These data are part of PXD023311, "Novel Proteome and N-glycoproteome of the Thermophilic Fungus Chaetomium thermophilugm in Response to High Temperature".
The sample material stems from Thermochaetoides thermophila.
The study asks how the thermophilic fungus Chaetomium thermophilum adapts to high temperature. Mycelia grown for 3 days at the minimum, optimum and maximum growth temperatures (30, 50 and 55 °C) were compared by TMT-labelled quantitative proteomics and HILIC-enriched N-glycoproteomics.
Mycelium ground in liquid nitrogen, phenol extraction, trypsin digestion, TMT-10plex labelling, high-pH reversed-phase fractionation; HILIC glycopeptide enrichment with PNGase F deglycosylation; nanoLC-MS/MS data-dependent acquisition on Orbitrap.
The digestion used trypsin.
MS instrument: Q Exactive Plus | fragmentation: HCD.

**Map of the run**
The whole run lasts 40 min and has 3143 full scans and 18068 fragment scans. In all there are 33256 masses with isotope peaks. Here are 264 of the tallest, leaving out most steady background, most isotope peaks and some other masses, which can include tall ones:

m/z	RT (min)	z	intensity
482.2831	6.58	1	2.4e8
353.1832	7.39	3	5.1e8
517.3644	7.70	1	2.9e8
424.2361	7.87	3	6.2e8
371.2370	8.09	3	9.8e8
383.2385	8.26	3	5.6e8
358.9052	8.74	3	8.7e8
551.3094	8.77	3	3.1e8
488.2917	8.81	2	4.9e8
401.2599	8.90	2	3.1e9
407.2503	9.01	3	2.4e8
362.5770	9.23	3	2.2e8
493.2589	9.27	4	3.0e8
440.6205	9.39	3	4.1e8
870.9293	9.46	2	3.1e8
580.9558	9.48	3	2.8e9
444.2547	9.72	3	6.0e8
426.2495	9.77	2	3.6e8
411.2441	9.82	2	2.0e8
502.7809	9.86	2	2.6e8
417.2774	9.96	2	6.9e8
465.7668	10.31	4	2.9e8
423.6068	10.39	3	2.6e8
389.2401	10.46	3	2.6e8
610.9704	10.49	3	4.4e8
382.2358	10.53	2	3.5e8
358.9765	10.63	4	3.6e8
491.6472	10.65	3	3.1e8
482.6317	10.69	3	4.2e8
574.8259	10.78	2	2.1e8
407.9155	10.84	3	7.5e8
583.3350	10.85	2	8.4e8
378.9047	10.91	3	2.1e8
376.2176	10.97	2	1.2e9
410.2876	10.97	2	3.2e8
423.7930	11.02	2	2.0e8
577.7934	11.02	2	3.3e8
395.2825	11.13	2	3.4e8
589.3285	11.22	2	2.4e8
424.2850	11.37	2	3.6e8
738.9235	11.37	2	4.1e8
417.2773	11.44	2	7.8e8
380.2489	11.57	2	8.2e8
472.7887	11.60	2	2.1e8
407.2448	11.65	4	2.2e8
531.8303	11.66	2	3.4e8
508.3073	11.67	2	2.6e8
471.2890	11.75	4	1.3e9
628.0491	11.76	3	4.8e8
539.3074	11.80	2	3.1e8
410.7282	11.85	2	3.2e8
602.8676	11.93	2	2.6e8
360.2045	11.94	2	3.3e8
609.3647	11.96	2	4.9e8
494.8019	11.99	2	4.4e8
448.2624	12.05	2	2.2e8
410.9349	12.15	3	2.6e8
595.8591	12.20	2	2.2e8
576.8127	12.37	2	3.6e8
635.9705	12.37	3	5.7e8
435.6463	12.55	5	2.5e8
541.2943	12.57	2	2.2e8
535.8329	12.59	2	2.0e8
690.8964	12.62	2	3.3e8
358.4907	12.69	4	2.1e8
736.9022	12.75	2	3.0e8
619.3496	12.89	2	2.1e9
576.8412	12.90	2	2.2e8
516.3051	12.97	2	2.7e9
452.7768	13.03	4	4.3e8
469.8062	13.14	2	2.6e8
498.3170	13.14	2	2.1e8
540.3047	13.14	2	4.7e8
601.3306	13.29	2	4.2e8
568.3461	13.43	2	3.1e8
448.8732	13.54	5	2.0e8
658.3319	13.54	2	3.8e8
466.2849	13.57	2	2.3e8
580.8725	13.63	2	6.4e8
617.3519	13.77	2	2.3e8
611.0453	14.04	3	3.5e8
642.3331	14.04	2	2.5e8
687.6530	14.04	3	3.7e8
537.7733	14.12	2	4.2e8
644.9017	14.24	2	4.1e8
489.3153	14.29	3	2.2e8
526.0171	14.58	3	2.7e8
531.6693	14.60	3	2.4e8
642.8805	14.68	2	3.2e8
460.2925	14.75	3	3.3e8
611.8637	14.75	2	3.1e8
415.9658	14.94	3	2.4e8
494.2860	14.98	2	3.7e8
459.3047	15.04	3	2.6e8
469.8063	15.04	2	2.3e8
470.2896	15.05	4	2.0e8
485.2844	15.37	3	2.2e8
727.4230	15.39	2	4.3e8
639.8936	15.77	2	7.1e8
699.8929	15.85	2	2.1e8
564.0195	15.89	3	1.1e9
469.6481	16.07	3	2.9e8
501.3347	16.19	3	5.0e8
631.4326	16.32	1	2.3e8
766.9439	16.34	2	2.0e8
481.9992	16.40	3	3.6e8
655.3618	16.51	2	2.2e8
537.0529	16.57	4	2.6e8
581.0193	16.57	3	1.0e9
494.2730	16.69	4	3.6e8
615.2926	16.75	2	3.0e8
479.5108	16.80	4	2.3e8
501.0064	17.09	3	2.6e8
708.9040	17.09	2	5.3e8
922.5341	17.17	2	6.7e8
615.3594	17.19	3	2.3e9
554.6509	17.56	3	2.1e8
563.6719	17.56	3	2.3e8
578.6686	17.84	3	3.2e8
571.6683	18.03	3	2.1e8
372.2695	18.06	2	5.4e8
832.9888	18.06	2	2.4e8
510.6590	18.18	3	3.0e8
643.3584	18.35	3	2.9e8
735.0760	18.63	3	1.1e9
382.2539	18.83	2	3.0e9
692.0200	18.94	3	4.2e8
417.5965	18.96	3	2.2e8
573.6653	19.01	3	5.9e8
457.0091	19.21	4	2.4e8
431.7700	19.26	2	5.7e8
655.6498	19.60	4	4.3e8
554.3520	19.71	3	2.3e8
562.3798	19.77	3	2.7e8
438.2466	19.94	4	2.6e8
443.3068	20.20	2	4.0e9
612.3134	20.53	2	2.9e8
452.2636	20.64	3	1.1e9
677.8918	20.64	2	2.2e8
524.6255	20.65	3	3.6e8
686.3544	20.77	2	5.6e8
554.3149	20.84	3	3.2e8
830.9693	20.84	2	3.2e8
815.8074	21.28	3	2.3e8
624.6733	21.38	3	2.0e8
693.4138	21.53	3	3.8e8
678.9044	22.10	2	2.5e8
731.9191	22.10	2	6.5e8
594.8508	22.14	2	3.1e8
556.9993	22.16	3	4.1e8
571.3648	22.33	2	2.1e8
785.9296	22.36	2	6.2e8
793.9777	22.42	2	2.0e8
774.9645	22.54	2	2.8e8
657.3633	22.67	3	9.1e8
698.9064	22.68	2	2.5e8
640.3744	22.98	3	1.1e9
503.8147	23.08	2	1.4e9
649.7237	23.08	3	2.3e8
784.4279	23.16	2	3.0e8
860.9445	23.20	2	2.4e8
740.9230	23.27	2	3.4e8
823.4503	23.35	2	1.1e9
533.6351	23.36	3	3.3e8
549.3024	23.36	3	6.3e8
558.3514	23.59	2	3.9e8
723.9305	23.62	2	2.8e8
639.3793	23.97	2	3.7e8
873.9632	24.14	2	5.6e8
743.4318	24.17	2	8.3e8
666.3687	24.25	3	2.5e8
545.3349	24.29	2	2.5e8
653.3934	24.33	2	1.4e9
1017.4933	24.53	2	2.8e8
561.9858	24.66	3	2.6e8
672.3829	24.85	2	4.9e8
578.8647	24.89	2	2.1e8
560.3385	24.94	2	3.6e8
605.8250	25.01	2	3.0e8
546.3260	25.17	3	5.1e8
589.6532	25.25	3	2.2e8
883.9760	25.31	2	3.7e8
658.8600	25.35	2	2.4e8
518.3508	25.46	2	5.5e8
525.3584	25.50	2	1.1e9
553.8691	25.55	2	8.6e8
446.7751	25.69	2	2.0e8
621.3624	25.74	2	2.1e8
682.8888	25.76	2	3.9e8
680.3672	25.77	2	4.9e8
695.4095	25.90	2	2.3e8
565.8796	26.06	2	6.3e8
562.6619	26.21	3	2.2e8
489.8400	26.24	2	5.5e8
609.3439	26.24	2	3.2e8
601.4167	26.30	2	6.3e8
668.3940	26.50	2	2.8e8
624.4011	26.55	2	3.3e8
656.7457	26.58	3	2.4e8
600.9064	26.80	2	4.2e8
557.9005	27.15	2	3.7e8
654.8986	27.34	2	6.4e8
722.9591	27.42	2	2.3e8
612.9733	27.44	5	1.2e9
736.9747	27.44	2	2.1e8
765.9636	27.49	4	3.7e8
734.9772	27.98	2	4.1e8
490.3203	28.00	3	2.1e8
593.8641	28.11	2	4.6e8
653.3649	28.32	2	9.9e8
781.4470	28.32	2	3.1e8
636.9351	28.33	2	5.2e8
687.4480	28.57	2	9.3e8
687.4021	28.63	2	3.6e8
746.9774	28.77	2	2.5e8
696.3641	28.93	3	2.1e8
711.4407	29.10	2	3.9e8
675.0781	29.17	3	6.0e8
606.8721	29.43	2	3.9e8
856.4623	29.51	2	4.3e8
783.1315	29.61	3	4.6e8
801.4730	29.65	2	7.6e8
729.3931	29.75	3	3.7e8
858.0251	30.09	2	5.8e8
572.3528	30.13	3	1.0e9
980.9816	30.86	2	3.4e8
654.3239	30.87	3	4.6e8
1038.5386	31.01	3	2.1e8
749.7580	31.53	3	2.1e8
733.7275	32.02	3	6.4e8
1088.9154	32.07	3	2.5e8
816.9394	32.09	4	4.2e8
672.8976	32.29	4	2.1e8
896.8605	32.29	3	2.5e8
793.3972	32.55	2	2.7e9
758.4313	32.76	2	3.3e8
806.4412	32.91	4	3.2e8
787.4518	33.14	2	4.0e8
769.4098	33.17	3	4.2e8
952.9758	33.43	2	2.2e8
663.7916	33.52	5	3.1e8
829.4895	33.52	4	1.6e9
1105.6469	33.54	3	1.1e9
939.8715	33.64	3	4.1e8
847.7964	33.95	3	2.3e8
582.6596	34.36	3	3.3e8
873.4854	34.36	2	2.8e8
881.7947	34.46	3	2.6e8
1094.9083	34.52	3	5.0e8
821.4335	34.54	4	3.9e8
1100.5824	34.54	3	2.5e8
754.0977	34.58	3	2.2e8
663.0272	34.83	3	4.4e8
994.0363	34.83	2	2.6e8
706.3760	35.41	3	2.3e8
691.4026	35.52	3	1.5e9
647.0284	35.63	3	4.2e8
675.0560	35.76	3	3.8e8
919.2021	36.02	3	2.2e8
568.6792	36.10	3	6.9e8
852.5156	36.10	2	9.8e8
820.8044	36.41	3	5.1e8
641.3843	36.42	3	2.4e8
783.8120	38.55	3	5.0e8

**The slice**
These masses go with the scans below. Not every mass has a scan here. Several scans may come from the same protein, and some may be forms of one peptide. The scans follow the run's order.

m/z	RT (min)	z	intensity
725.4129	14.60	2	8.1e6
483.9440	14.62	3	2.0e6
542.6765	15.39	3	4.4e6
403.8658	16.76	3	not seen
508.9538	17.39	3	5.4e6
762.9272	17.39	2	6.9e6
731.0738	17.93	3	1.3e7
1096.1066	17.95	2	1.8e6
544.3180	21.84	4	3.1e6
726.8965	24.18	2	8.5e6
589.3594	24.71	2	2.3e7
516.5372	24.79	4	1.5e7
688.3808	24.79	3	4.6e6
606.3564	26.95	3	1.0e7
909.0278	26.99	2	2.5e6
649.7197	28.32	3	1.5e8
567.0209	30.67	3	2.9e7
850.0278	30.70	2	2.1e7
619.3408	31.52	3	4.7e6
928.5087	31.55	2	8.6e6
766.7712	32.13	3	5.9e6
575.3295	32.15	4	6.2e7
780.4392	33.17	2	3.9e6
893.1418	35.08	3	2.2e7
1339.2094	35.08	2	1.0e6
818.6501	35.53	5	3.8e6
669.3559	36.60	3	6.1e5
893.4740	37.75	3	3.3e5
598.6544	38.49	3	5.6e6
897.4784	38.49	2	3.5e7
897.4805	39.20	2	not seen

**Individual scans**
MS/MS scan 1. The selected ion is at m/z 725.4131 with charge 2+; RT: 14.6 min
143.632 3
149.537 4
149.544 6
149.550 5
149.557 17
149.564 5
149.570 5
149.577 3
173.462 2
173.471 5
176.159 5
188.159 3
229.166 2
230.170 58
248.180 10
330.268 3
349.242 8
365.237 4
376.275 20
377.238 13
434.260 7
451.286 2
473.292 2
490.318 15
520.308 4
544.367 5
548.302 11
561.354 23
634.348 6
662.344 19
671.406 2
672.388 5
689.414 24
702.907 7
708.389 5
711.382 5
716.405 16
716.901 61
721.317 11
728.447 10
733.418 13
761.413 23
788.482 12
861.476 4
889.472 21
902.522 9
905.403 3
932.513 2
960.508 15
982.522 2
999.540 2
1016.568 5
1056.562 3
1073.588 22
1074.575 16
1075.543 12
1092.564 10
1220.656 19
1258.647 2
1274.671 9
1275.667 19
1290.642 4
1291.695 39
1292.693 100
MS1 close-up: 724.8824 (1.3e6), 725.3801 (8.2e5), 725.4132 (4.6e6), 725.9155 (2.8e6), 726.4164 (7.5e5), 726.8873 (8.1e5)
First choice: (tmt)-FGNNVQANK(tmt)
Confidence: confident
Annotated peaks: 230.17 [cleaved tag] | 349.24 [a1] | 376.28 [y1] | 377.24 [b1] | 434.26 [b2] | 473.29 [y2-NH3] | 490.32 [y2] | 520.31 [a3] | 548.30 [b3] | 561.35 [y3] | 634.35 [a4] | 662.34 [b4] | 671.41 [y4-H2O] | 672.39 [y4-NH3] | 689.41 [y4] | 716.41 [precursor-H2O++] | 716.90 [precursor-NH3++] | 733.42 [a5] | 761.41 [b5] | 788.48 [y5] | 861.48 [a6] | 889.47 [b6] | 902.52 [y6] | 932.51 [a7] | 960.51 [b7] | 999.54 [y7-NH3] | 1016.57 [y7] | 1073.59 [y8]

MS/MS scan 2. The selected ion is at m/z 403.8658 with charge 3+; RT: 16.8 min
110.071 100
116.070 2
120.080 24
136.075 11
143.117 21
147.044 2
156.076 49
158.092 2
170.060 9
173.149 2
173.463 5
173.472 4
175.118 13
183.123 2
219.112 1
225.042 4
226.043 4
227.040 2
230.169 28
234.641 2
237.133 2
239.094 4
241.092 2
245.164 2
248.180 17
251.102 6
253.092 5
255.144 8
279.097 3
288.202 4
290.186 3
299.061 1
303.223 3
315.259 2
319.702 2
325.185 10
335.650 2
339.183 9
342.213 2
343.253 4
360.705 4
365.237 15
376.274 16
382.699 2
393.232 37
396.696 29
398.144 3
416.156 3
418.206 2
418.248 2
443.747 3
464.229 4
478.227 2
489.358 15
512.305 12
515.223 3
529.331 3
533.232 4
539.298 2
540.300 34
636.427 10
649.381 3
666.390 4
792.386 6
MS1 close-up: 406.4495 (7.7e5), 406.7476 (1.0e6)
First choice: (tmt)-YFHDYVH
Confidence: confident
Annotated peaks: 110.07 [imm(H)] | 120.08 [imm(F)] | 136.08 [imm(Y)] | 156.08 [y1] | 230.17 [cleaved tag] | 237.13 [y2-H2O] | 251.10 [internal DY-CO] | 253.09 [internal HD] | 255.14 [y2] | 279.10 [internal DY] | 335.65 [y5++] | 339.18 [b3++] | 365.24 [a1] | 393.23 [b1] | 396.70 [b4++] | 416.16 [internal HDY] | 418.21 [y3] | 478.23 [b5++] | 512.31 [a2] | 515.22 [y4-H2O] | 533.23 [y4] | 540.30 [b2] | 792.39 [b4]

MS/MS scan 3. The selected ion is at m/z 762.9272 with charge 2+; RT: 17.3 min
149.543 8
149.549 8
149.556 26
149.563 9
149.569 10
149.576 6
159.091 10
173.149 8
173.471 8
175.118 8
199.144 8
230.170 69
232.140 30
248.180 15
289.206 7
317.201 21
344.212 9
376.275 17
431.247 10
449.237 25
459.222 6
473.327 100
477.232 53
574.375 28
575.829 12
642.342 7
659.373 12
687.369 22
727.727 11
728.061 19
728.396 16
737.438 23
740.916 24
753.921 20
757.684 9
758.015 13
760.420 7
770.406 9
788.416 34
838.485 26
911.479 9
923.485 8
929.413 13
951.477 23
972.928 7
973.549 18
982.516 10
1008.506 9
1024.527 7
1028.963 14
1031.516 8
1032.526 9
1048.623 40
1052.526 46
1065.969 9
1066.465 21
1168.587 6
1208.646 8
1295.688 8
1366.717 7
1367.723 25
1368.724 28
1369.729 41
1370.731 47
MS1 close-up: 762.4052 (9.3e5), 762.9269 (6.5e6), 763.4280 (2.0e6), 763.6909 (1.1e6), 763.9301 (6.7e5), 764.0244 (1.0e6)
First choice: (tmt)-SC(cam)PLTYTPK(tmt)
Confidence: confident
Annotated peaks: 230.17 [cleaved tag] | 289.21 [a1] | 317.20 [b1] | 376.28 [y1] | 449.24 [a2] | 459.22 [b2-H2O] | 473.33 [y2] | 477.23 [b2] | 574.38 [y3] | 659.37 [a4] | 687.37 [b4] | 737.44 [y4] | 753.92 [precursor-H2O++] | 760.42 [a5] | 770.41 [b5-H2O] | 788.42 [b5] | 838.49 [y5] | 923.49 [a6] | 951.48 [b6] | 1024.53 [a7] | 1048.62 [y7] | 1052.53 [b7] | 1208.65 [y8]

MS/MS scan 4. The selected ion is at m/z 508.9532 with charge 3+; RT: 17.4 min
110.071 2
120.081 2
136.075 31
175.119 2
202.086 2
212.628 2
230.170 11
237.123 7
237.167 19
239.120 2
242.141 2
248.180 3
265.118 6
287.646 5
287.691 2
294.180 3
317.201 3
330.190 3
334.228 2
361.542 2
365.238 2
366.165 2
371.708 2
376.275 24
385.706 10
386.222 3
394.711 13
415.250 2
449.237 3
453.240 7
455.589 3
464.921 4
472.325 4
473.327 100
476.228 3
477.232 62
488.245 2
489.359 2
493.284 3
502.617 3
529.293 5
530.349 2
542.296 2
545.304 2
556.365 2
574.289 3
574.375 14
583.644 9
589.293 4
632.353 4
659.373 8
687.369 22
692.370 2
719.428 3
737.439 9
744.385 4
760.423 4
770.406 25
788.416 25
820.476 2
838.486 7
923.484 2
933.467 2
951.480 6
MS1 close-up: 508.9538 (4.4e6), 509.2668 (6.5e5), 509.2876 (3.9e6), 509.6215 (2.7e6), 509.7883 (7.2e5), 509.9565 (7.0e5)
Same neutral mass as scan 3, in a different charge state and at about the same time. Shared peaks include scan 3's b4, b5, b6, y1, y2, y3, y4 and y5.
First choice: (tmt)-SC(cam)PLTYTPK(tmt)
Confidence: confident
Annotated peaks: 136.08 [imm(Y)] | 230.17 [cleaved tag] | 237.12 [internal TY-CO] | 237.17 [y2++] | 265.12 [internal TY] | 287.69 [y3++] | 317.20 [b1] | 366.17 [internal TYT] | 376.28 [y1] | 449.24 [a2] | 473.33 [y2] | 477.23 [b2] | 556.37 [y3-H2O] | 574.29 [b3] | 574.38 [y3] | 659.37 [a4] | 687.37 [b4] | 719.43 [y4-H2O] | 737.44 [y4] | 760.42 [a5] | 770.41 [b5-H2O] | 788.42 [b5] | 820.48 [y5-H2O] | 838.49 [y5] | 923.48 [a6] | 933.47 [b6-H2O] | 951.48 [b6]

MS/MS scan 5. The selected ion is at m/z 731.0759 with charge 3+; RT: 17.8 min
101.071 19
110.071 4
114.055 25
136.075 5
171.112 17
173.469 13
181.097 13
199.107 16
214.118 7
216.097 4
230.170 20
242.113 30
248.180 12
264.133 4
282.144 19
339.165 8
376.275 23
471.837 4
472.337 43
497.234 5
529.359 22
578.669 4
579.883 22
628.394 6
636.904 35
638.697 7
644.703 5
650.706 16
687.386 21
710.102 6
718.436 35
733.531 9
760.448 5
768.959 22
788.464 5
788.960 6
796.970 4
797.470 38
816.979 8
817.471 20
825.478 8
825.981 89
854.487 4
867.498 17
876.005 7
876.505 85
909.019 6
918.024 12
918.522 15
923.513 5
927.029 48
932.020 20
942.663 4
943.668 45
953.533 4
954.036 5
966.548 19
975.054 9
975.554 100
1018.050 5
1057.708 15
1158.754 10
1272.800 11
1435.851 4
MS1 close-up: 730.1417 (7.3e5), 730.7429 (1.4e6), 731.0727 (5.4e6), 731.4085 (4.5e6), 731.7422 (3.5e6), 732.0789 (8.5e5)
First choice: (ac)-AQPTTGGTYNTNPLK(tmt)K(tmt)
Confidence: confident
Annotated peaks: 101.07 [imm(Q)] | 114.06 [b1] | 136.08 [imm(Y)] | 171.11 [internal PT-CO] | 181.10 [internal PT-H2O] | 199.11 [internal PT] | 214.12 [a2] | 216.10 [internal NT] | 230.17 [cleaved tag] | 242.11 [b2] | 339.17 [b3] | 376.28 [y1] | 472.34 [y4++] | 529.36 [y5++] | 579.88 [y6++] | 628.39 [y7-NH3++] | 636.90 [y7++] | 650.71 [y14+++] | 718.44 [y8++] | 733.53 [y2] | 760.45 [y9-NH3++] | 768.96 [y9++] | 788.46 [y10-H2O++] | 788.96 [y10-NH3++] | 797.47 [y10++] | 816.98 [y11-H2O++] | 817.47 [y11-NH3++] | 825.98 [y11++] | 867.50 [y12-H2O++] | 876.51 [y12++] | 918.02 [y13-H2O++] | 918.52 [y13-NH3++] | 927.03 [y13++] | 943.67 [y4] | 966.55 [y14-H2O++] | 975.55 [y14++] | 1057.71 [y5] | 1158.75 [y6] | 1272.80 [y7] | 1435.85 [y8]

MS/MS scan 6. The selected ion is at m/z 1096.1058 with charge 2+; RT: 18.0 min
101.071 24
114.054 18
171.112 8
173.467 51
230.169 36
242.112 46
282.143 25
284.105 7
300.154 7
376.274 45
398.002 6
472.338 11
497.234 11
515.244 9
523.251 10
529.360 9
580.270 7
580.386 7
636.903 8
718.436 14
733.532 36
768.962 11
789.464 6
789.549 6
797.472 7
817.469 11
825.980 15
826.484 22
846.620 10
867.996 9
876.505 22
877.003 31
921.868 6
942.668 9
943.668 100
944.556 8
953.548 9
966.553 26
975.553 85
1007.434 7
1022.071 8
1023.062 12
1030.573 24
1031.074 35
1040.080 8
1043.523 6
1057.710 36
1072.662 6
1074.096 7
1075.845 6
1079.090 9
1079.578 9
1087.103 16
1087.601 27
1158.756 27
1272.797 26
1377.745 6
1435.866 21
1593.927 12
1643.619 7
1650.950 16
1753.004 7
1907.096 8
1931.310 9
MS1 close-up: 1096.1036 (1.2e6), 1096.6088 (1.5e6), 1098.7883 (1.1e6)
The same neutral mass as scan 5, in a different charge state and at about the same time. Shared peaks include that scan's y7, y8, y8++, y9++, y10++, y11++, y12++ and y14++.
First choice: (ac)-AQPTTGGTYNTNPLK(tmt)K(tmt)
Confidence: confident
Annotated peaks: 101.07 [imm(Q)] | 114.05 [b1] | 230.17 [cleaved tag] | 242.11 [b2] | 282.14 [internal PTT-H2O] | 300.15 [internal PTT] | 376.27 [y1] | 515.24 [internal PTTGGT] | 523.25 [b5-H2O] | 580.27 [b6-H2O] | 718.44 [y8++] | 733.53 [y2] | 768.96 [y9++] | 797.47 [y10++] | 817.47 [y11-NH3++] | 825.98 [y11++] | 826.48 [y11++ 13C] | 846.62 [y3] | 868.00 [y12-NH3++] | 876.51 [y12++] | 877.00 [y12++ 13C] | 943.67 [y4] | 966.55 [y14-H2O++] | 975.55 [y14++] | 1030.57 [y15-H2O++] | 1031.07 [y15-NH3++] | 1057.71 [y5] | 1087.10 [precursor-H2O++] | 1087.60 [precursor-NH3++] | 1158.76 [y6] | 1272.80 [y7] | 1435.87 [y8] | 1593.93 [y10] | 1650.95 [y11]

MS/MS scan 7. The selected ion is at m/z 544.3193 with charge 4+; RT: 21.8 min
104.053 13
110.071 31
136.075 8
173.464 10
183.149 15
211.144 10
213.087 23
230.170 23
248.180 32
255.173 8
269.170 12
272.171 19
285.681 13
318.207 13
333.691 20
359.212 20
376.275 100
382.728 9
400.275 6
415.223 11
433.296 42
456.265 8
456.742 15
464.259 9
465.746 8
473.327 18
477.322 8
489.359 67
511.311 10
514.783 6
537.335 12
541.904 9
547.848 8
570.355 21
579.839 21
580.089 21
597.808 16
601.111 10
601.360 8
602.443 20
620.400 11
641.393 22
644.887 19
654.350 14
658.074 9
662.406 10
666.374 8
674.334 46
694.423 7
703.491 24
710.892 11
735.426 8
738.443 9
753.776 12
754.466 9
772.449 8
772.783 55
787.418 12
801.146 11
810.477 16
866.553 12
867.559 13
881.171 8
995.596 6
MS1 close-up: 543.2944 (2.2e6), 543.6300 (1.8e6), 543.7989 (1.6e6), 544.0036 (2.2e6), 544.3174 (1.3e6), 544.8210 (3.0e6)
First choice: (tmt)-EPW(diox)IVGHNILIAHGK(tmt)
Confidence: probable
Annotated peaks: 110.07 [imm(H)] | 230.17 [cleaved tag] | 285.68 [y3++] | 359.21 [b1] | 376.28 [y1] | 433.30 [y2] | 456.27 [b2] | 547.85 [y8++] | 570.36 [y3] | 597.81 [b8++] | 641.39 [y4] | 644.89 [y10++] | 654.35 [b9++] | 674.33 [b3] | 694.42 [y11++] | 710.89 [b10++] | 787.42 [b4] | 867.56 [y6]

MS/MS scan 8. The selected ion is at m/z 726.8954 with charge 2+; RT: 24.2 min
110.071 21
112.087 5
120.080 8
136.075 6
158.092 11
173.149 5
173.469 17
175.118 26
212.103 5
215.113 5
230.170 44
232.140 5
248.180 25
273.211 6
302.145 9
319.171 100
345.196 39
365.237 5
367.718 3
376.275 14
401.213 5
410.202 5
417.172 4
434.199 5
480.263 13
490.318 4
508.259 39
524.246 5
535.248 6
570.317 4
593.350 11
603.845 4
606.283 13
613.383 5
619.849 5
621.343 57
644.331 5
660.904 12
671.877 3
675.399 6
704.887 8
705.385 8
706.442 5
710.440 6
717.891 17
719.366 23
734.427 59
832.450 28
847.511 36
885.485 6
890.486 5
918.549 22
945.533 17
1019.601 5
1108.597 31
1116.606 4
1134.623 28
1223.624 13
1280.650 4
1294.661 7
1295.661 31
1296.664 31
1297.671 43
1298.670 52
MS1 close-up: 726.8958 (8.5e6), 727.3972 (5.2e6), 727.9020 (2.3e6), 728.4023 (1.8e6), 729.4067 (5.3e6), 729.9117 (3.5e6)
First choice: (tmt)-DYIILATDSGR
Confidence: confident
Annotated peaks: 112.09 [imm(R-NH3)] | 136.08 [imm(Y)] | 158.09 [y1-NH3] | 175.12 [y1] | 215.11 [y2-NH3] | 230.17 [cleaved tag] | 232.14 [y2] | 302.15 [y3-NH3] | 319.17 [y3] | 345.20 [b1] | 417.17 [y4-NH3] | 434.20 [y4] | 480.26 [a2] | 508.26 [b2] | 535.25 [y5] | 593.35 [a3] | 606.28 [y6] | 621.34 [b3] | 717.89 [precursor-H2O++] | 719.37 [y7] | 734.43 [b4] | 832.45 [y8] | 847.51 [b5] | 918.55 [b6] | 945.53 [y9] | 1019.60 [b7] | 1108.60 [y10] | 1116.61 [b8-H2O] | 1134.62 [b8]

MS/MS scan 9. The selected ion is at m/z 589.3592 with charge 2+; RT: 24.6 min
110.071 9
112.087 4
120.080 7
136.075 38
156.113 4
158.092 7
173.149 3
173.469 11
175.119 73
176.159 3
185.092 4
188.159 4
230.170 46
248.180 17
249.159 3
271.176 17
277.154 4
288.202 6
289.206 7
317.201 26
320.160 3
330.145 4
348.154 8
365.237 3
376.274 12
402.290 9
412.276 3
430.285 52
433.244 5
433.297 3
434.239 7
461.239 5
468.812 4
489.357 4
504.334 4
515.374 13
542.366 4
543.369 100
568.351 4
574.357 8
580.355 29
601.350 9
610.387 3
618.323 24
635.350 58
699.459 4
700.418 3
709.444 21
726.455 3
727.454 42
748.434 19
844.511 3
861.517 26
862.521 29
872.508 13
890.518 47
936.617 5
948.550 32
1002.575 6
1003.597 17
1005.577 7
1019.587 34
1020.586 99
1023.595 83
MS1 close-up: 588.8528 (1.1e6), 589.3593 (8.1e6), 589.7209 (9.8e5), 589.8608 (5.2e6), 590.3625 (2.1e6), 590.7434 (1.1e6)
First choice: (tmt)-SLIPSYIR
Confidence: confident
Annotated peaks: 112.09 [imm(R-NH3)] | 136.08 [imm(Y)] | 158.09 [y1-NH3] | 175.12 [y1] | 185.09 [internal PS] | 230.17 [cleaved tag] | 249.16 [internal YI-CO] | 271.18 [y2-NH3] | 277.15 [internal YI] | 288.20 [y2] | 289.21 [a1] | 317.20 [b1] | 330.15 [internal PSY-H2O] | 348.15 [internal PSY] | 402.29 [a2] | 412.28 [b2-H2O] | 430.29 [b2] | 434.24 [y3-NH3] | 461.24 [internal IPSY] | 515.37 [a3] | 543.37 [b3] | 580.36 [precursor-H2O++] | 618.32 [y5-NH3] | 635.35 [y5] | 699.46 [a5] | 709.44 [b5-H2O] | 727.45 [b5] | 748.43 [y6] | 861.52 [y7] | 862.52 [a6] | 872.51 [b6-H2O] | 890.52 [b6] | 1003.60 [b7]

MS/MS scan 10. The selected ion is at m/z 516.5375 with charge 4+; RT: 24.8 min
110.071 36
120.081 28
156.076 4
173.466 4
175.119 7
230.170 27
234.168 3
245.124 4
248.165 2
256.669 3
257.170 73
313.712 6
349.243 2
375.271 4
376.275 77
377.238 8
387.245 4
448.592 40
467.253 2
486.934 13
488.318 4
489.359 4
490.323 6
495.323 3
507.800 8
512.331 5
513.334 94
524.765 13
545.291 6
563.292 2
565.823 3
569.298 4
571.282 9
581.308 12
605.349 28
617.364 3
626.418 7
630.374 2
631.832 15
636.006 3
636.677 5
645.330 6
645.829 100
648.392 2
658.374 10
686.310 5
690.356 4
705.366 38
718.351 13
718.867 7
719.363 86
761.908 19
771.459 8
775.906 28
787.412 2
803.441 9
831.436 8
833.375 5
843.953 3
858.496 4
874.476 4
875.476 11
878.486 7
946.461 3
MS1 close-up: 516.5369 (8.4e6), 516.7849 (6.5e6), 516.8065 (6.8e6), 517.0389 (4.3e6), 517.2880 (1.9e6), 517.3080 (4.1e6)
First choice: (tmt)-FIDDGRDLEFIHK(tmt)
Confidence: confident
Annotated peaks: 110.07 [imm(H)] | 120.08 [imm(F)] | 230.17 [cleaved tag] | 257.17 [y2++] | 313.71 [y3++] | 349.24 [a1] | 376.28 [y1] | 377.24 [b1] | 387.25 [y4++] | 448.59 [y9+++] | 467.25 [b6++] | 486.93 [y10+++] | 490.32 [b2] | 495.32 [y2-H2O] | 513.33 [y2] | 524.77 [b7++] | 563.29 [b12+++] | 565.82 [y7++] | 581.31 [b8++] | 605.35 [b3] | 626.42 [y3] | 645.83 [b9++] | 719.36 [b10++] | 775.91 [b11++] | 787.41 [y11++] | 843.95 [y12++]

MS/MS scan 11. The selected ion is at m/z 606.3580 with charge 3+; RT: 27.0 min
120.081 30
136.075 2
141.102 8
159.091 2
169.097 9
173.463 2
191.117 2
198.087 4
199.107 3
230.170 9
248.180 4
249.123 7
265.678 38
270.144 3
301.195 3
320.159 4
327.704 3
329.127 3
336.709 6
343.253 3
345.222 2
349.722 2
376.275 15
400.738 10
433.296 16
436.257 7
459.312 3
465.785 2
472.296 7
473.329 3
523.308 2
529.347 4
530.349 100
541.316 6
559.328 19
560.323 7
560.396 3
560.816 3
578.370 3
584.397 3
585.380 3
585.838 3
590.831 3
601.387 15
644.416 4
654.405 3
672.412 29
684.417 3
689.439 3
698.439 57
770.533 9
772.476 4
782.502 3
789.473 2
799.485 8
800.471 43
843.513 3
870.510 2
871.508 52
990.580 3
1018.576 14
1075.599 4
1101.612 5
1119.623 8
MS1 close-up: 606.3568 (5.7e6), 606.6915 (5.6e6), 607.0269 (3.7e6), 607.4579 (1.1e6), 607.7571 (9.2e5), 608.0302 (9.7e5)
First choice: (tmt)-IESLQAFTPAPGK(tmt)
Confidence: confident
Annotated peaks: 120.08 [imm(F)] | 141.10 [internal PA-CO] | 169.10 [internal PA] | 199.11 [internal TP] | 230.17 [cleaved tag] | 249.12 [internal FT] | 265.68 [y3++] | 270.14 [internal TPA] | 301.20 [y4++] | 320.16 [internal AFT] | 343.25 [b1] | 349.72 [y5++] | 376.28 [y1] | 433.30 [y2] | 472.30 [b2] | 530.35 [y3] | 541.32 [b3-H2O] | 559.33 [b3] | 601.39 [y4] | 644.42 [a4] | 654.41 [b4-H2O] | 672.41 [b4] | 698.44 [y5] | 772.48 [a5] | 799.49 [y6] | 800.47 [b5] | 843.51 [a6] | 871.51 [b6] | 990.58 [a7] | 1018.58 [b7] | 1101.61 [b8-H2O] | 1119.62 [b8]

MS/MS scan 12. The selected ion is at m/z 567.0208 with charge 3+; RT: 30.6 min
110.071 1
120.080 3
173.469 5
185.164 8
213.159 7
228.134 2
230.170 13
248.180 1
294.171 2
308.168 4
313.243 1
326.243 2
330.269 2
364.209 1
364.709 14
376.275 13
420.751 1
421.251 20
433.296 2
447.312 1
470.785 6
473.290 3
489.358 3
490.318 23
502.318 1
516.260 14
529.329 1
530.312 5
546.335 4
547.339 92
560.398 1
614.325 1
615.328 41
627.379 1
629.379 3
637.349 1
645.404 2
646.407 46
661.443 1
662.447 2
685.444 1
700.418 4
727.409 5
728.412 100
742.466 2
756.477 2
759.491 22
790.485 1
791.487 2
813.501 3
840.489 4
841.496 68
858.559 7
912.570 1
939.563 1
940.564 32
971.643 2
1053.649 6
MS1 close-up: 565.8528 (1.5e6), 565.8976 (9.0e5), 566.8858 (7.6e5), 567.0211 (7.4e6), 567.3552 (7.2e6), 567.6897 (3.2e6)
First choice: (tmt)-GNDVIIVLVGNK(tmt)
Confidence: confident
Annotated peaks: 185.16 [internal VI-CO] | 213.16 [internal VI] | 230.17 [cleaved tag] | 326.24 [internal VII] | 376.28 [y1] | 473.29 [y2-NH3] | 490.32 [y2] | 516.26 [b3] | 529.33 [y3-H2O] | 530.31 [y3-NH3] | 547.34 [y3] | 615.33 [b4] | 629.38 [y4-NH3] | 646.41 [y4] | 700.42 [a5] | 728.41 [b5] | 742.47 [y5-NH3] | 759.49 [y5] | 813.50 [a6] | 841.50 [b6] | 858.56 [y6] | 912.57 [a7] | 940.56 [b7] | 971.64 [y7] | 1053.65 [b8]

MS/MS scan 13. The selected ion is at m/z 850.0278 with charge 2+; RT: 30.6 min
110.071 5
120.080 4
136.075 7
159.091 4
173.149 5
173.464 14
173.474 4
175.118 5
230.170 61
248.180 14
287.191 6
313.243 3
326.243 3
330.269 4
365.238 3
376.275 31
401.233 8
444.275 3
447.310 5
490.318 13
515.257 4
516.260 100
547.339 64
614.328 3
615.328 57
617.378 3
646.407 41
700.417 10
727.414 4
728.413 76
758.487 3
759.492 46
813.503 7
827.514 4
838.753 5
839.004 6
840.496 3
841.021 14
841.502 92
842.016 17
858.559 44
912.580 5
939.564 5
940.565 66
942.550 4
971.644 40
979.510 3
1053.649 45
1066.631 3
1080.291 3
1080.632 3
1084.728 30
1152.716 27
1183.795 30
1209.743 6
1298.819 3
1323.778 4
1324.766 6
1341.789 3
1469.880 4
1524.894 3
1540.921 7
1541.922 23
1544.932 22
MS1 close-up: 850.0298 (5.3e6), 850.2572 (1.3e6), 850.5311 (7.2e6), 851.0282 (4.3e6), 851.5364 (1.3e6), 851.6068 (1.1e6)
The same neutral mass as scan 12, in a different charge state and at about the same time. Recurring here: scan 12's b8, y1, y2, y3, y4, y5, y6 and y7.
First choice: (tmt)-GNDVIIVLVGNK(tmt)
Confidence: confident
Annotated peaks: 230.17 [cleaved tag] | 287.19 [b1] | 326.24 [internal VII] | 376.28 [y1] | 401.23 [b2] | 490.32 [y2] | 516.26 [b3] | 547.34 [y3] | 615.33 [b4] | 646.41 [y4] | 700.42 [a5] | 728.41 [b5] | 759.49 [y5] | 813.50 [a6] | 841.02 [precursor-H2O++] | 841.50 [b6] | 858.56 [y6] | 940.57 [b7] | 971.64 [y7] | 1053.65 [b8] | 1084.73 [y8] | 1152.72 [b9] | 1183.80 [y9] | 1209.74 [b10] | 1298.82 [y10] | 1323.78 [b11]

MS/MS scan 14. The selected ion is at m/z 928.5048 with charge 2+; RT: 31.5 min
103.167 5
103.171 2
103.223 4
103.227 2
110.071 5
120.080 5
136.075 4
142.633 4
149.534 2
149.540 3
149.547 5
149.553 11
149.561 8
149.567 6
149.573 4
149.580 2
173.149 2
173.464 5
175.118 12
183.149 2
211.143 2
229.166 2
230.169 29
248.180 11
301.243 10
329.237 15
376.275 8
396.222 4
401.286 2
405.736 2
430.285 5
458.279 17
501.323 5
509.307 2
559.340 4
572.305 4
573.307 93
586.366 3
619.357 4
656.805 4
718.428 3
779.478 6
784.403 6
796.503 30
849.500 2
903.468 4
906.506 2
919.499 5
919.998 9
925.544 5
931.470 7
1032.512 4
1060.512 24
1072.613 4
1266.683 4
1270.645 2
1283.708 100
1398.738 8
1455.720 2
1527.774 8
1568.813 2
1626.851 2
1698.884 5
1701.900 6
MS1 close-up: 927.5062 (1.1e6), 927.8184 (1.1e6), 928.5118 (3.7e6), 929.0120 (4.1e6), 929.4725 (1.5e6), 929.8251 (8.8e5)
First choice: (tmt)-VEDPNFEPLGQLIR
Confidence: confident
Annotated peaks: 120.08 [imm(F)] | 175.12 [y1] | 183.15 [internal PL-CO] | 211.14 [internal PL] | 230.17 [cleaved tag] | 301.24 [a1] | 329.24 [b1] | 396.22 [internal PLGQ] | 401.29 [y3] | 430.29 [a2] | 458.28 [b2] | 509.31 [internal PLGQL] | 573.31 [b3] | 586.37 [y5] | 779.48 [y7-NH3] | 784.40 [b5] | 796.50 [y7] | 919.50 [precursor-H2O++] | 920.00 [precursor-NH3++] | 925.54 [y8] | 931.47 [b6] | 1032.51 [a7] | 1060.51 [b7] | 1072.61 [y9] | 1266.68 [y11-NH3] | 1270.65 [b9] | 1283.71 [y11] | 1398.74 [y12] | 1455.72 [b11] | 1527.77 [y13] | 1568.81 [b12]

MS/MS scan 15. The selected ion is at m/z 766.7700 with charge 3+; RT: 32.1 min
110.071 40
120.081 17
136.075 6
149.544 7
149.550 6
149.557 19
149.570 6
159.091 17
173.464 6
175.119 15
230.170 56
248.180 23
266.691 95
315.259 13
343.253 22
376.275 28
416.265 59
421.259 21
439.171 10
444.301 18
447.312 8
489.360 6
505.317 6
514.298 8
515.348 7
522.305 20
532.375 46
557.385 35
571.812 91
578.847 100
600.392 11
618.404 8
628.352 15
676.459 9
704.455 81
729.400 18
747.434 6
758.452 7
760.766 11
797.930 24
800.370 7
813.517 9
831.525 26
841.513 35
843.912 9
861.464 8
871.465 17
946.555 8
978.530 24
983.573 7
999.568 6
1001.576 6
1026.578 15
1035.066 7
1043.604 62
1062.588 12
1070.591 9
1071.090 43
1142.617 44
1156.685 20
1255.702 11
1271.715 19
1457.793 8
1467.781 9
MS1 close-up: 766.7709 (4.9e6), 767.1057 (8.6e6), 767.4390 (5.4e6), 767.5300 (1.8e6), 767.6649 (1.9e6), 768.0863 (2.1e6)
First choice: (tmt)-ITLFHWDLPDALDK(tmt)R
Confidence: confident
Annotated peaks: 110.07 [imm(H)] | 120.08 [imm(F)] | 159.09 [imm(W)] | 175.12 [y1] | 230.17 [cleaved tag] | 266.69 [y2++] | 315.26 [a1] | 343.25 [b1] | 416.27 [y5++] | 421.26 [b5++] | 439.17 [internal HWD] | 444.30 [b2] | 514.30 [b6++] | 515.35 [y2-NH3] | 522.31 [y7++] | 532.38 [y2] | 557.39 [b3] | 571.81 [b7++] | 578.85 [y8++] | 628.35 [b8++] | 676.46 [a4] | 704.46 [b4] | 729.40 [y10++] | 760.77 [precursor-H2O+++] | 797.93 [y11++] | 813.52 [y5-H2O] | 831.53 [y5] | 841.51 [b5] | 871.47 [y12++] | 946.56 [y6] | 978.53 [y14++] | 1026.58 [y7-NH3] | 1043.60 [y7] | 1062.59 [b14++] | 1142.62 [b7] | 1156.69 [y8] | 1255.70 [b8] | 1271.72 [y9] | 1457.79 [y10] | 1467.78 [b10]

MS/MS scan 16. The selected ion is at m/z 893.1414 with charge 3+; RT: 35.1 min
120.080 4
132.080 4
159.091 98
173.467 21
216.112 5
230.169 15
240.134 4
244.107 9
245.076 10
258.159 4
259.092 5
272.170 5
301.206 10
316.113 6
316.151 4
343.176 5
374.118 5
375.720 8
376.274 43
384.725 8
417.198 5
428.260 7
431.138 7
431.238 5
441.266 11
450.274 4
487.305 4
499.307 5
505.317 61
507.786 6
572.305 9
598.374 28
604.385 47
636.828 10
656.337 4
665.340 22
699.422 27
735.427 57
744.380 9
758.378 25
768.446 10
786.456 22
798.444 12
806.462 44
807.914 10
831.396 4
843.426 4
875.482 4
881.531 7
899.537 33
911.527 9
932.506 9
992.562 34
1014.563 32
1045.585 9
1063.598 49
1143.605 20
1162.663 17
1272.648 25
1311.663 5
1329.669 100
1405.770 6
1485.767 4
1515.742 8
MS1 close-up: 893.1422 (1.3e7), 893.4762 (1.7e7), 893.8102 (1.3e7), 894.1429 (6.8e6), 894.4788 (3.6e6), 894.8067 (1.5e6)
First choice: (tmt)-APTVTSLDEEGWVAVSAMVEK(tmt)
Confidence: confident
Annotated peaks: 159.09 [imm(W)] | 216.11 [internal GW-CO] | 230.17 [cleaved tag] | 244.11 [internal GW] | 245.08 [internal DE] | 259.09 [internal EE] | 301.21 [b1] | 316.11 [internal EEG] | 316.15 [internal SLD] | 343.18 [internal GWV] | 374.12 [internal DEE] | 376.27 [y1] | 417.20 [internal TSLD] | 431.14 [internal DEEG] | 487.31 [y2-H2O] | 499.31 [b3] | 505.32 [y2] | 598.37 [b4] | 604.39 [y3] | 699.42 [b5] | 735.43 [y4] | 768.45 [b6-H2O] | 786.46 [b6] | 806.46 [y5] | 875.48 [y6-H2O] | 881.53 [b7-H2O] | 899.54 [b7] | 992.56 [y7] | 1014.56 [b8] | 1045.59 [y8-H2O] | 1063.60 [y8] | 1143.61 [b9] | 1162.66 [y9] | 1272.65 [b10] | 1311.66 [b11-H2O] | 1329.67 [b11] | 1405.77 [y11] | 1515.74 [b12]

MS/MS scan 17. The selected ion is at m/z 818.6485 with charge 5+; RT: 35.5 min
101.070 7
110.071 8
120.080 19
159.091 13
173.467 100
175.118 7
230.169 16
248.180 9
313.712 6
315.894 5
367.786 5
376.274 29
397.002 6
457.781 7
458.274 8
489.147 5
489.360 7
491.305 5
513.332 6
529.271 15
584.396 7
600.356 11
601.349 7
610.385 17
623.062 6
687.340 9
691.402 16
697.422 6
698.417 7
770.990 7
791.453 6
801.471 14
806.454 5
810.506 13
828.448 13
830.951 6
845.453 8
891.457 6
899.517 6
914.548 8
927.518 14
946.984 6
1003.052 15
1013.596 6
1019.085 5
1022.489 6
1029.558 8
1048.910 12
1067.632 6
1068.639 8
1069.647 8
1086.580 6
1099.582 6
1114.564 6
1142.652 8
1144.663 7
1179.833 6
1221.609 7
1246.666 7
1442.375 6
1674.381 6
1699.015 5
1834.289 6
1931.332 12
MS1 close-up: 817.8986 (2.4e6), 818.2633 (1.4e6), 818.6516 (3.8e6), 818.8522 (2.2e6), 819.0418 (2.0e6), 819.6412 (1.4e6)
First choice: no peptide assigned

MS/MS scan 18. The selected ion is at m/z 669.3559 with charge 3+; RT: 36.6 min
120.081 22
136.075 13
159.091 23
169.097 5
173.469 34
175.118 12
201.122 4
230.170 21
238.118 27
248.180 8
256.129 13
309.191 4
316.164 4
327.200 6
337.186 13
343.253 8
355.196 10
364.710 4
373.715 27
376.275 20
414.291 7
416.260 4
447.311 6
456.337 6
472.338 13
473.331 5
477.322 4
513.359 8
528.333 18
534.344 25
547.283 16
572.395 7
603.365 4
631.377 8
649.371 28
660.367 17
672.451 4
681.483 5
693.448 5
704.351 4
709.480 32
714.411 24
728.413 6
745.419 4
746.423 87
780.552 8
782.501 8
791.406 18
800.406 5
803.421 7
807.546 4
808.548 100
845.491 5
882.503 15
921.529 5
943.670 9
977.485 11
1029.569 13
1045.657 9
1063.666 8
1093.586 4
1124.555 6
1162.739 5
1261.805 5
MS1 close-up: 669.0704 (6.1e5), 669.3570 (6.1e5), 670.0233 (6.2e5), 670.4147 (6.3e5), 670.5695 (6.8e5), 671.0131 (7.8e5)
First choice: (tmt)-QGLWPAFWMLGESVR
Confidence: confident
Annotated peaks: 120.08 [imm(F)] | 159.09 [imm(W)] | 175.12 [y1] | 230.17 [cleaved tag] | 316.16 [internal PAF] | 528.33 [b3] | 547.28 [y5] | 660.37 [y6] | 714.41 [b4] | 791.41 [y7] | 882.50 [b6] | 977.49 [y8] | 1029.57 [b7] | 1124.56 [y9]

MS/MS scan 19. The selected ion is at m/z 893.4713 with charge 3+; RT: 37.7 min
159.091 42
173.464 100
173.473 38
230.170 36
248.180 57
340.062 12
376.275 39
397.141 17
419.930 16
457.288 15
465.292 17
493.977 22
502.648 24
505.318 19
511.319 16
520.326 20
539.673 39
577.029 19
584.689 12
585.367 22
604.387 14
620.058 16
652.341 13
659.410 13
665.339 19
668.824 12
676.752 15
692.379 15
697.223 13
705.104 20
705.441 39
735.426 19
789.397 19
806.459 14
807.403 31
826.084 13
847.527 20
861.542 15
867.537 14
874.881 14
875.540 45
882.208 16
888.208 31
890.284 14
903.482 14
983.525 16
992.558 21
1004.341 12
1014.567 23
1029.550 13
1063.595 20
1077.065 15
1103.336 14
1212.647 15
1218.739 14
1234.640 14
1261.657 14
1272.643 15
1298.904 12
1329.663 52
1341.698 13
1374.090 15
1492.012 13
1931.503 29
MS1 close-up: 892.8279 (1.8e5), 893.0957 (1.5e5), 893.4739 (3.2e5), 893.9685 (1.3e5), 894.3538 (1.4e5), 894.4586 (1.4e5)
First choice: (tmt)-APTVTSLDEEGWVAVSAMVEK(tmt) at M+1
Confidence: confident
Annotated peaks: 159.09 [imm(W)] | 230.17 [cleaved tag] | 376.28 [y1] | 505.32 [y2] | 604.39 [y3] | 735.43 [y4] | 806.46 [y5] | 992.56 [y7] | 1014.57 [b8] | 1063.60 [y8] | 1272.64 [b10] | 1329.66 [b11]

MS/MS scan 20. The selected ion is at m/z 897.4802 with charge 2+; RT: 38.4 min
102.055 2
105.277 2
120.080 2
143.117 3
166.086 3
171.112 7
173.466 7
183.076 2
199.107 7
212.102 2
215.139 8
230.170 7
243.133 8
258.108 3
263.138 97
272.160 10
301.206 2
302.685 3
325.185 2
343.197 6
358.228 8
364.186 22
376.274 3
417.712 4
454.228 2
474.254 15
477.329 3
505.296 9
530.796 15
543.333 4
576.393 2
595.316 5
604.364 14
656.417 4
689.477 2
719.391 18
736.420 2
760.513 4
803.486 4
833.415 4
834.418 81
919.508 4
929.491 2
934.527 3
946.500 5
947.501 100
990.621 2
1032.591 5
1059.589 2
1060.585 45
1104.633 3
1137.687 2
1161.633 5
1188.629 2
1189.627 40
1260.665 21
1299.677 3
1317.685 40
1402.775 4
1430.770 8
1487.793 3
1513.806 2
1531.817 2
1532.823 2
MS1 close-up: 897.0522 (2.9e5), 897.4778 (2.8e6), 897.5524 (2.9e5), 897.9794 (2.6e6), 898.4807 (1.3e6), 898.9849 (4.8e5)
First choice: (tmt)-QFVDDLLEAGITPF
Confidence: confident
Annotated peaks: 102.06 [imm(E)] | 120.08 [imm(F)] | 143.12 [internal GI-CO] | 166.09 [y1] | 171.11 [internal GI] | 199.11 [internal TP] | 215.14 [internal IT] | 230.17 [cleaved tag] | 243.13 [internal LE] | 258.11 [internal EAG] | 263.14 [y2] | 272.16 [internal GIT] | 343.20 [internal AGIT] | 358.23 [b1] | 364.19 [y3] | 505.30 [b2] | 604.36 [b3] | 719.39 [b4] | 834.42 [b5] | 919.51 [a6] | 929.49 [b6-H2O] | 947.50 [b6] | 1032.59 [a7] | 1060.59 [b7] | 1161.63 [a8] | 1189.63 [b8] | 1260.67 [b9] | 1299.68 [b10-H2O] | 1317.69 [b10] | 1402.78 [a11] | 1430.77 [b11] | 1513.81 [b12-H2O] | 1531.82 [b12] | 1532.82 [b12 13C]

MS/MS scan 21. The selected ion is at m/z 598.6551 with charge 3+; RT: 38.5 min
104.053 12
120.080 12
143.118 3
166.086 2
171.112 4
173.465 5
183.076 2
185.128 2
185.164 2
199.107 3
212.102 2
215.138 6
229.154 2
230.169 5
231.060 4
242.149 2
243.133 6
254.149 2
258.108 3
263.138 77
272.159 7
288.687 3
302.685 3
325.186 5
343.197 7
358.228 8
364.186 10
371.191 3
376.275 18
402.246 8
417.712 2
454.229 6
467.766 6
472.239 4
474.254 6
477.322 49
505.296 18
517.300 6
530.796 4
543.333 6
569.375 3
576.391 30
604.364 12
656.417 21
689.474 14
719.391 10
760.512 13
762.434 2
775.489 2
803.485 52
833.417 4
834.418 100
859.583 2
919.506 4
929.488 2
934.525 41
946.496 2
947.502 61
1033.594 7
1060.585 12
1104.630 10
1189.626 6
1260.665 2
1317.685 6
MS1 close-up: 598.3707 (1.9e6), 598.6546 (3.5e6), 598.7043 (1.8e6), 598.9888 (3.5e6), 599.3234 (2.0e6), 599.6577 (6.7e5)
Same neutral mass as scan 20, in a different charge state and at about the same time. Recurring here: that scan's b6, b7, b8, b9, b10, y1, y2 and y3.
First choice: (tmt)-QFVDDLLEAGITPF
Confidence: confident
Annotated peaks: 120.08 [imm(F)] | 143.12 [internal GI-CO] | 166.09 [y1] | 171.11 [internal GI] | 199.11 [internal TP] | 215.14 [internal IT] | 230.17 [cleaved tag] | 231.06 [internal DD] | 242.15 [internal AGI] | 243.13 [internal LE] | 254.15 [internal GIT-H2O] | 258.11 [internal EAG] | 263.14 [y2] | 272.16 [internal GIT] | 343.20 [internal AGIT] | 358.23 [b1] | 364.19 [y3] | 371.19 [internal LEAG] | 505.30 [b2] | 604.36 [b3] | 719.39 [b4] | 834.42 [b5] | 919.51 [a6] | 929.49 [b6-H2O] | 947.50 [b6] | 1060.59 [b7] | 1189.63 [b8] | 1260.67 [b9] | 1317.69 [b10]

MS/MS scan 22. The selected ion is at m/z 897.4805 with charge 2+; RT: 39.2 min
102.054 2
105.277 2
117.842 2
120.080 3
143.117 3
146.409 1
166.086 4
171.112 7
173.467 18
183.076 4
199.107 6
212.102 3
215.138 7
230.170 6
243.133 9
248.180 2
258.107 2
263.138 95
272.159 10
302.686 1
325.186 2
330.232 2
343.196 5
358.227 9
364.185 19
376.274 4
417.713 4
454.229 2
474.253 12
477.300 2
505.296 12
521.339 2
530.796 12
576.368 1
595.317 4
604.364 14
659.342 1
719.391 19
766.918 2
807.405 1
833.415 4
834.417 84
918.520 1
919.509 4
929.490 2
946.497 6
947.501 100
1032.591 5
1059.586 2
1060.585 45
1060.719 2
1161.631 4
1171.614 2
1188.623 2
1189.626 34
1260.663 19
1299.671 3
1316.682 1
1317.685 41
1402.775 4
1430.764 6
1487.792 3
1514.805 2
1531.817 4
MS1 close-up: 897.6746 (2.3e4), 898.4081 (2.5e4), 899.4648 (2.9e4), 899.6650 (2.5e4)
Same precursor as scan 20. Shared peaks include that scan's b8, b9, b10, b11, b12, y1, y2 and y3.
First choice: (tmt)-QFVDDLLEAGITPF
Confidence: confident
Annotated peaks: 102.05 [imm(E)] | 120.08 [imm(F)] | 143.12 [internal GI-CO] | 166.09 [y1] | 171.11 [internal GI] | 199.11 [internal TP] | 215.14 [internal IT] | 230.17 [cleaved tag] | 243.13 [internal LE] | 258.11 [internal EAG] | 263.14 [y2] | 272.16 [internal GIT] | 330.23 [a1] | 343.20 [internal AGIT] | 358.23 [b1] | 364.19 [y3] | 477.30 [a2] | 505.30 [b2] | 576.37 [a3] | 604.36 [b3] | 719.39 [b4] | 834.42 [b5] | 919.51 [a6] | 929.49 [b6-H2O] | 947.50 [b6] | 1032.59 [a7] | 1060.59 [b7] | 1161.63 [a8] | 1171.61 [b8-H2O] | 1189.63 [b8] | 1260.66 [b9] | 1299.67 [b10-H2O] | 1317.69 [b10] | 1402.78 [a11] | 1430.76 [b11] | 1531.82 [b12]

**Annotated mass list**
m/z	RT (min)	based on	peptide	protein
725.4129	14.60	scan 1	(tmt)-FGNNVQANK(tmt)	Endo-1,3(4)-beta-glucanase-like protein (G0S9V7)
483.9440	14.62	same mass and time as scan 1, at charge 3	(tmt)-FGNNVQANK(tmt)	Endo-1,3(4)-beta-glucanase-like protein (G0S9V7)
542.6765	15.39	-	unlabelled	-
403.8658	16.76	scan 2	(tmt)-YFHDYVH	beta-glucosidase (G0SHK8)
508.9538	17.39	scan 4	(tmt)-SC(cam)PLTYTPK(tmt)	Pre-mRNA-splicing factor RSE1 (G0S5A2)
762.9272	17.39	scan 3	(tmt)-SC(cam)PLTYTPK(tmt)	Pre-mRNA-splicing factor RSE1 (G0S5A2)
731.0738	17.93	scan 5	(ac)-AQPTTGGTYNTNPLK(tmt)K(tmt)	Putative GTP-binding protein (G0S496)
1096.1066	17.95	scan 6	(ac)-AQPTTGGTYNTNPLK(tmt)K(tmt)	Putative GTP-binding protein (G0S496)
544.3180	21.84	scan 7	(tmt)-EPW(diox)IVGHNILIAHGK(tmt)	beta-glucosidase (G0SHK8)
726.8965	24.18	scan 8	(tmt)-DYIILATDSGR	Pre-mRNA-splicing factor RSE1 (G0S5A2)
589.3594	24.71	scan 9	(tmt)-SLIPSYIR	Putative GTP-binding protein (G0S496)
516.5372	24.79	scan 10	(tmt)-FIDDGRDLEFIHK(tmt)	Pre-mRNA-splicing factor RSE1 (G0S5A2)
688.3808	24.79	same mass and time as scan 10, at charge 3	(tmt)-FIDDGRDLEFIHK(tmt)	Pre-mRNA-splicing factor RSE1 (G0S5A2)
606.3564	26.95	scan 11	(tmt)-IESLQAFTPAPGK(tmt)	Endo-1,3(4)-beta-glucanase-like protein (G0S9V7)
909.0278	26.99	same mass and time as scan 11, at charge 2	(tmt)-IESLQAFTPAPGK(tmt)	Endo-1,3(4)-beta-glucanase-like protein (G0S9V7)
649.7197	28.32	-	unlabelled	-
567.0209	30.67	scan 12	(tmt)-GNDVIIVLVGNK(tmt)	Putative GTP-binding protein (G0S496)
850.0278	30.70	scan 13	(tmt)-GNDVIIVLVGNK(tmt)	Putative GTP-binding protein (G0S496)
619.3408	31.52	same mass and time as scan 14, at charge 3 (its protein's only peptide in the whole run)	(tmt)-VEDPNFEPLGQLIR	GYF domain-containing protein (G0SG34) (rests on one peptide)
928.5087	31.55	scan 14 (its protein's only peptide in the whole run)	(tmt)-VEDPNFEPLGQLIR	GYF domain-containing protein (G0SG34) (rests on one peptide)
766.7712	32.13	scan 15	(tmt)-ITLFHWDLPDALDK(tmt)R	beta-glucosidase (G0SHK8)
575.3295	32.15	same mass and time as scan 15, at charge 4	(tmt)-ITLFHWDLPDALDK(tmt)R	beta-glucosidase (G0SHK8)
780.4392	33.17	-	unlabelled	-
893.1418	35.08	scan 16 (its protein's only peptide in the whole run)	(tmt)-APTVTSLDEEGWVAVSAMVEK(tmt)	ATP phosphoribosyltransferase (G0SET9) (rests on one peptide)
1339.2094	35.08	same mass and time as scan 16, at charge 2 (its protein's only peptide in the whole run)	(tmt)-APTVTSLDEEGWVAVSAMVEK(tmt)	ATP phosphoribosyltransferase (G0SET9) (rests on one peptide)
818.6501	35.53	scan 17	unlabelled	-
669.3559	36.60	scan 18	(tmt)-QGLWPAFWMLGESVR	Endo-1,3(4)-beta-glucanase-like protein (G0S9V7)
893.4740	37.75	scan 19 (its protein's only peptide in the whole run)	(tmt)-APTVTSLDEEGWVAVSAMVEK(tmt) at M+1	ATP phosphoribosyltransferase (G0SET9) (rests on one peptide)
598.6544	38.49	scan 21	(tmt)-QFVDDLLEAGITPF	beta-glucosidase (G0SHK8)
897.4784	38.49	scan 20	(tmt)-QFVDDLLEAGITPF	beta-glucosidase (G0SHK8)
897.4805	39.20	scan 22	(tmt)-QFVDDLLEAGITPF	beta-glucosidase (G0SHK8)

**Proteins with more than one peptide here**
- Scans 1, 11 and 18: 3 peptides of Endo-1,3(4)-beta-glucanase-like protein (CTHT_0047340, G0S9V7, Chaetomium thermophilum). These scans cover residues 93-105 and 115-138 of its 285 residues.
- Scans 2, 7, 15, 20, 21 and 22: 4 peptides of beta-glucosidase (CTHT_0070390, G0SHK8, Chaetomium thermophilum). These scans cover residues 102-130, 199-213 and 402-408 of its 500 residues.
- Scans 3, 4, 8 and 10: 3 peptides of Pre-mRNA-splicing factor RSE1 (CTHT_0024090, G0S5A2, Chaetomium thermophilum). These scans cover residues 83-93, 790-798 and 926-938 of its 1213 residues.
- Scans 5, 6, 9, 12 and 13: 3 peptides of Putative GTP-binding protein (CTHT_0039390, G0S496, Chaetomium thermophilum). These scans cover residues 2-17, 83-90 and 122-133 of its 213 residues.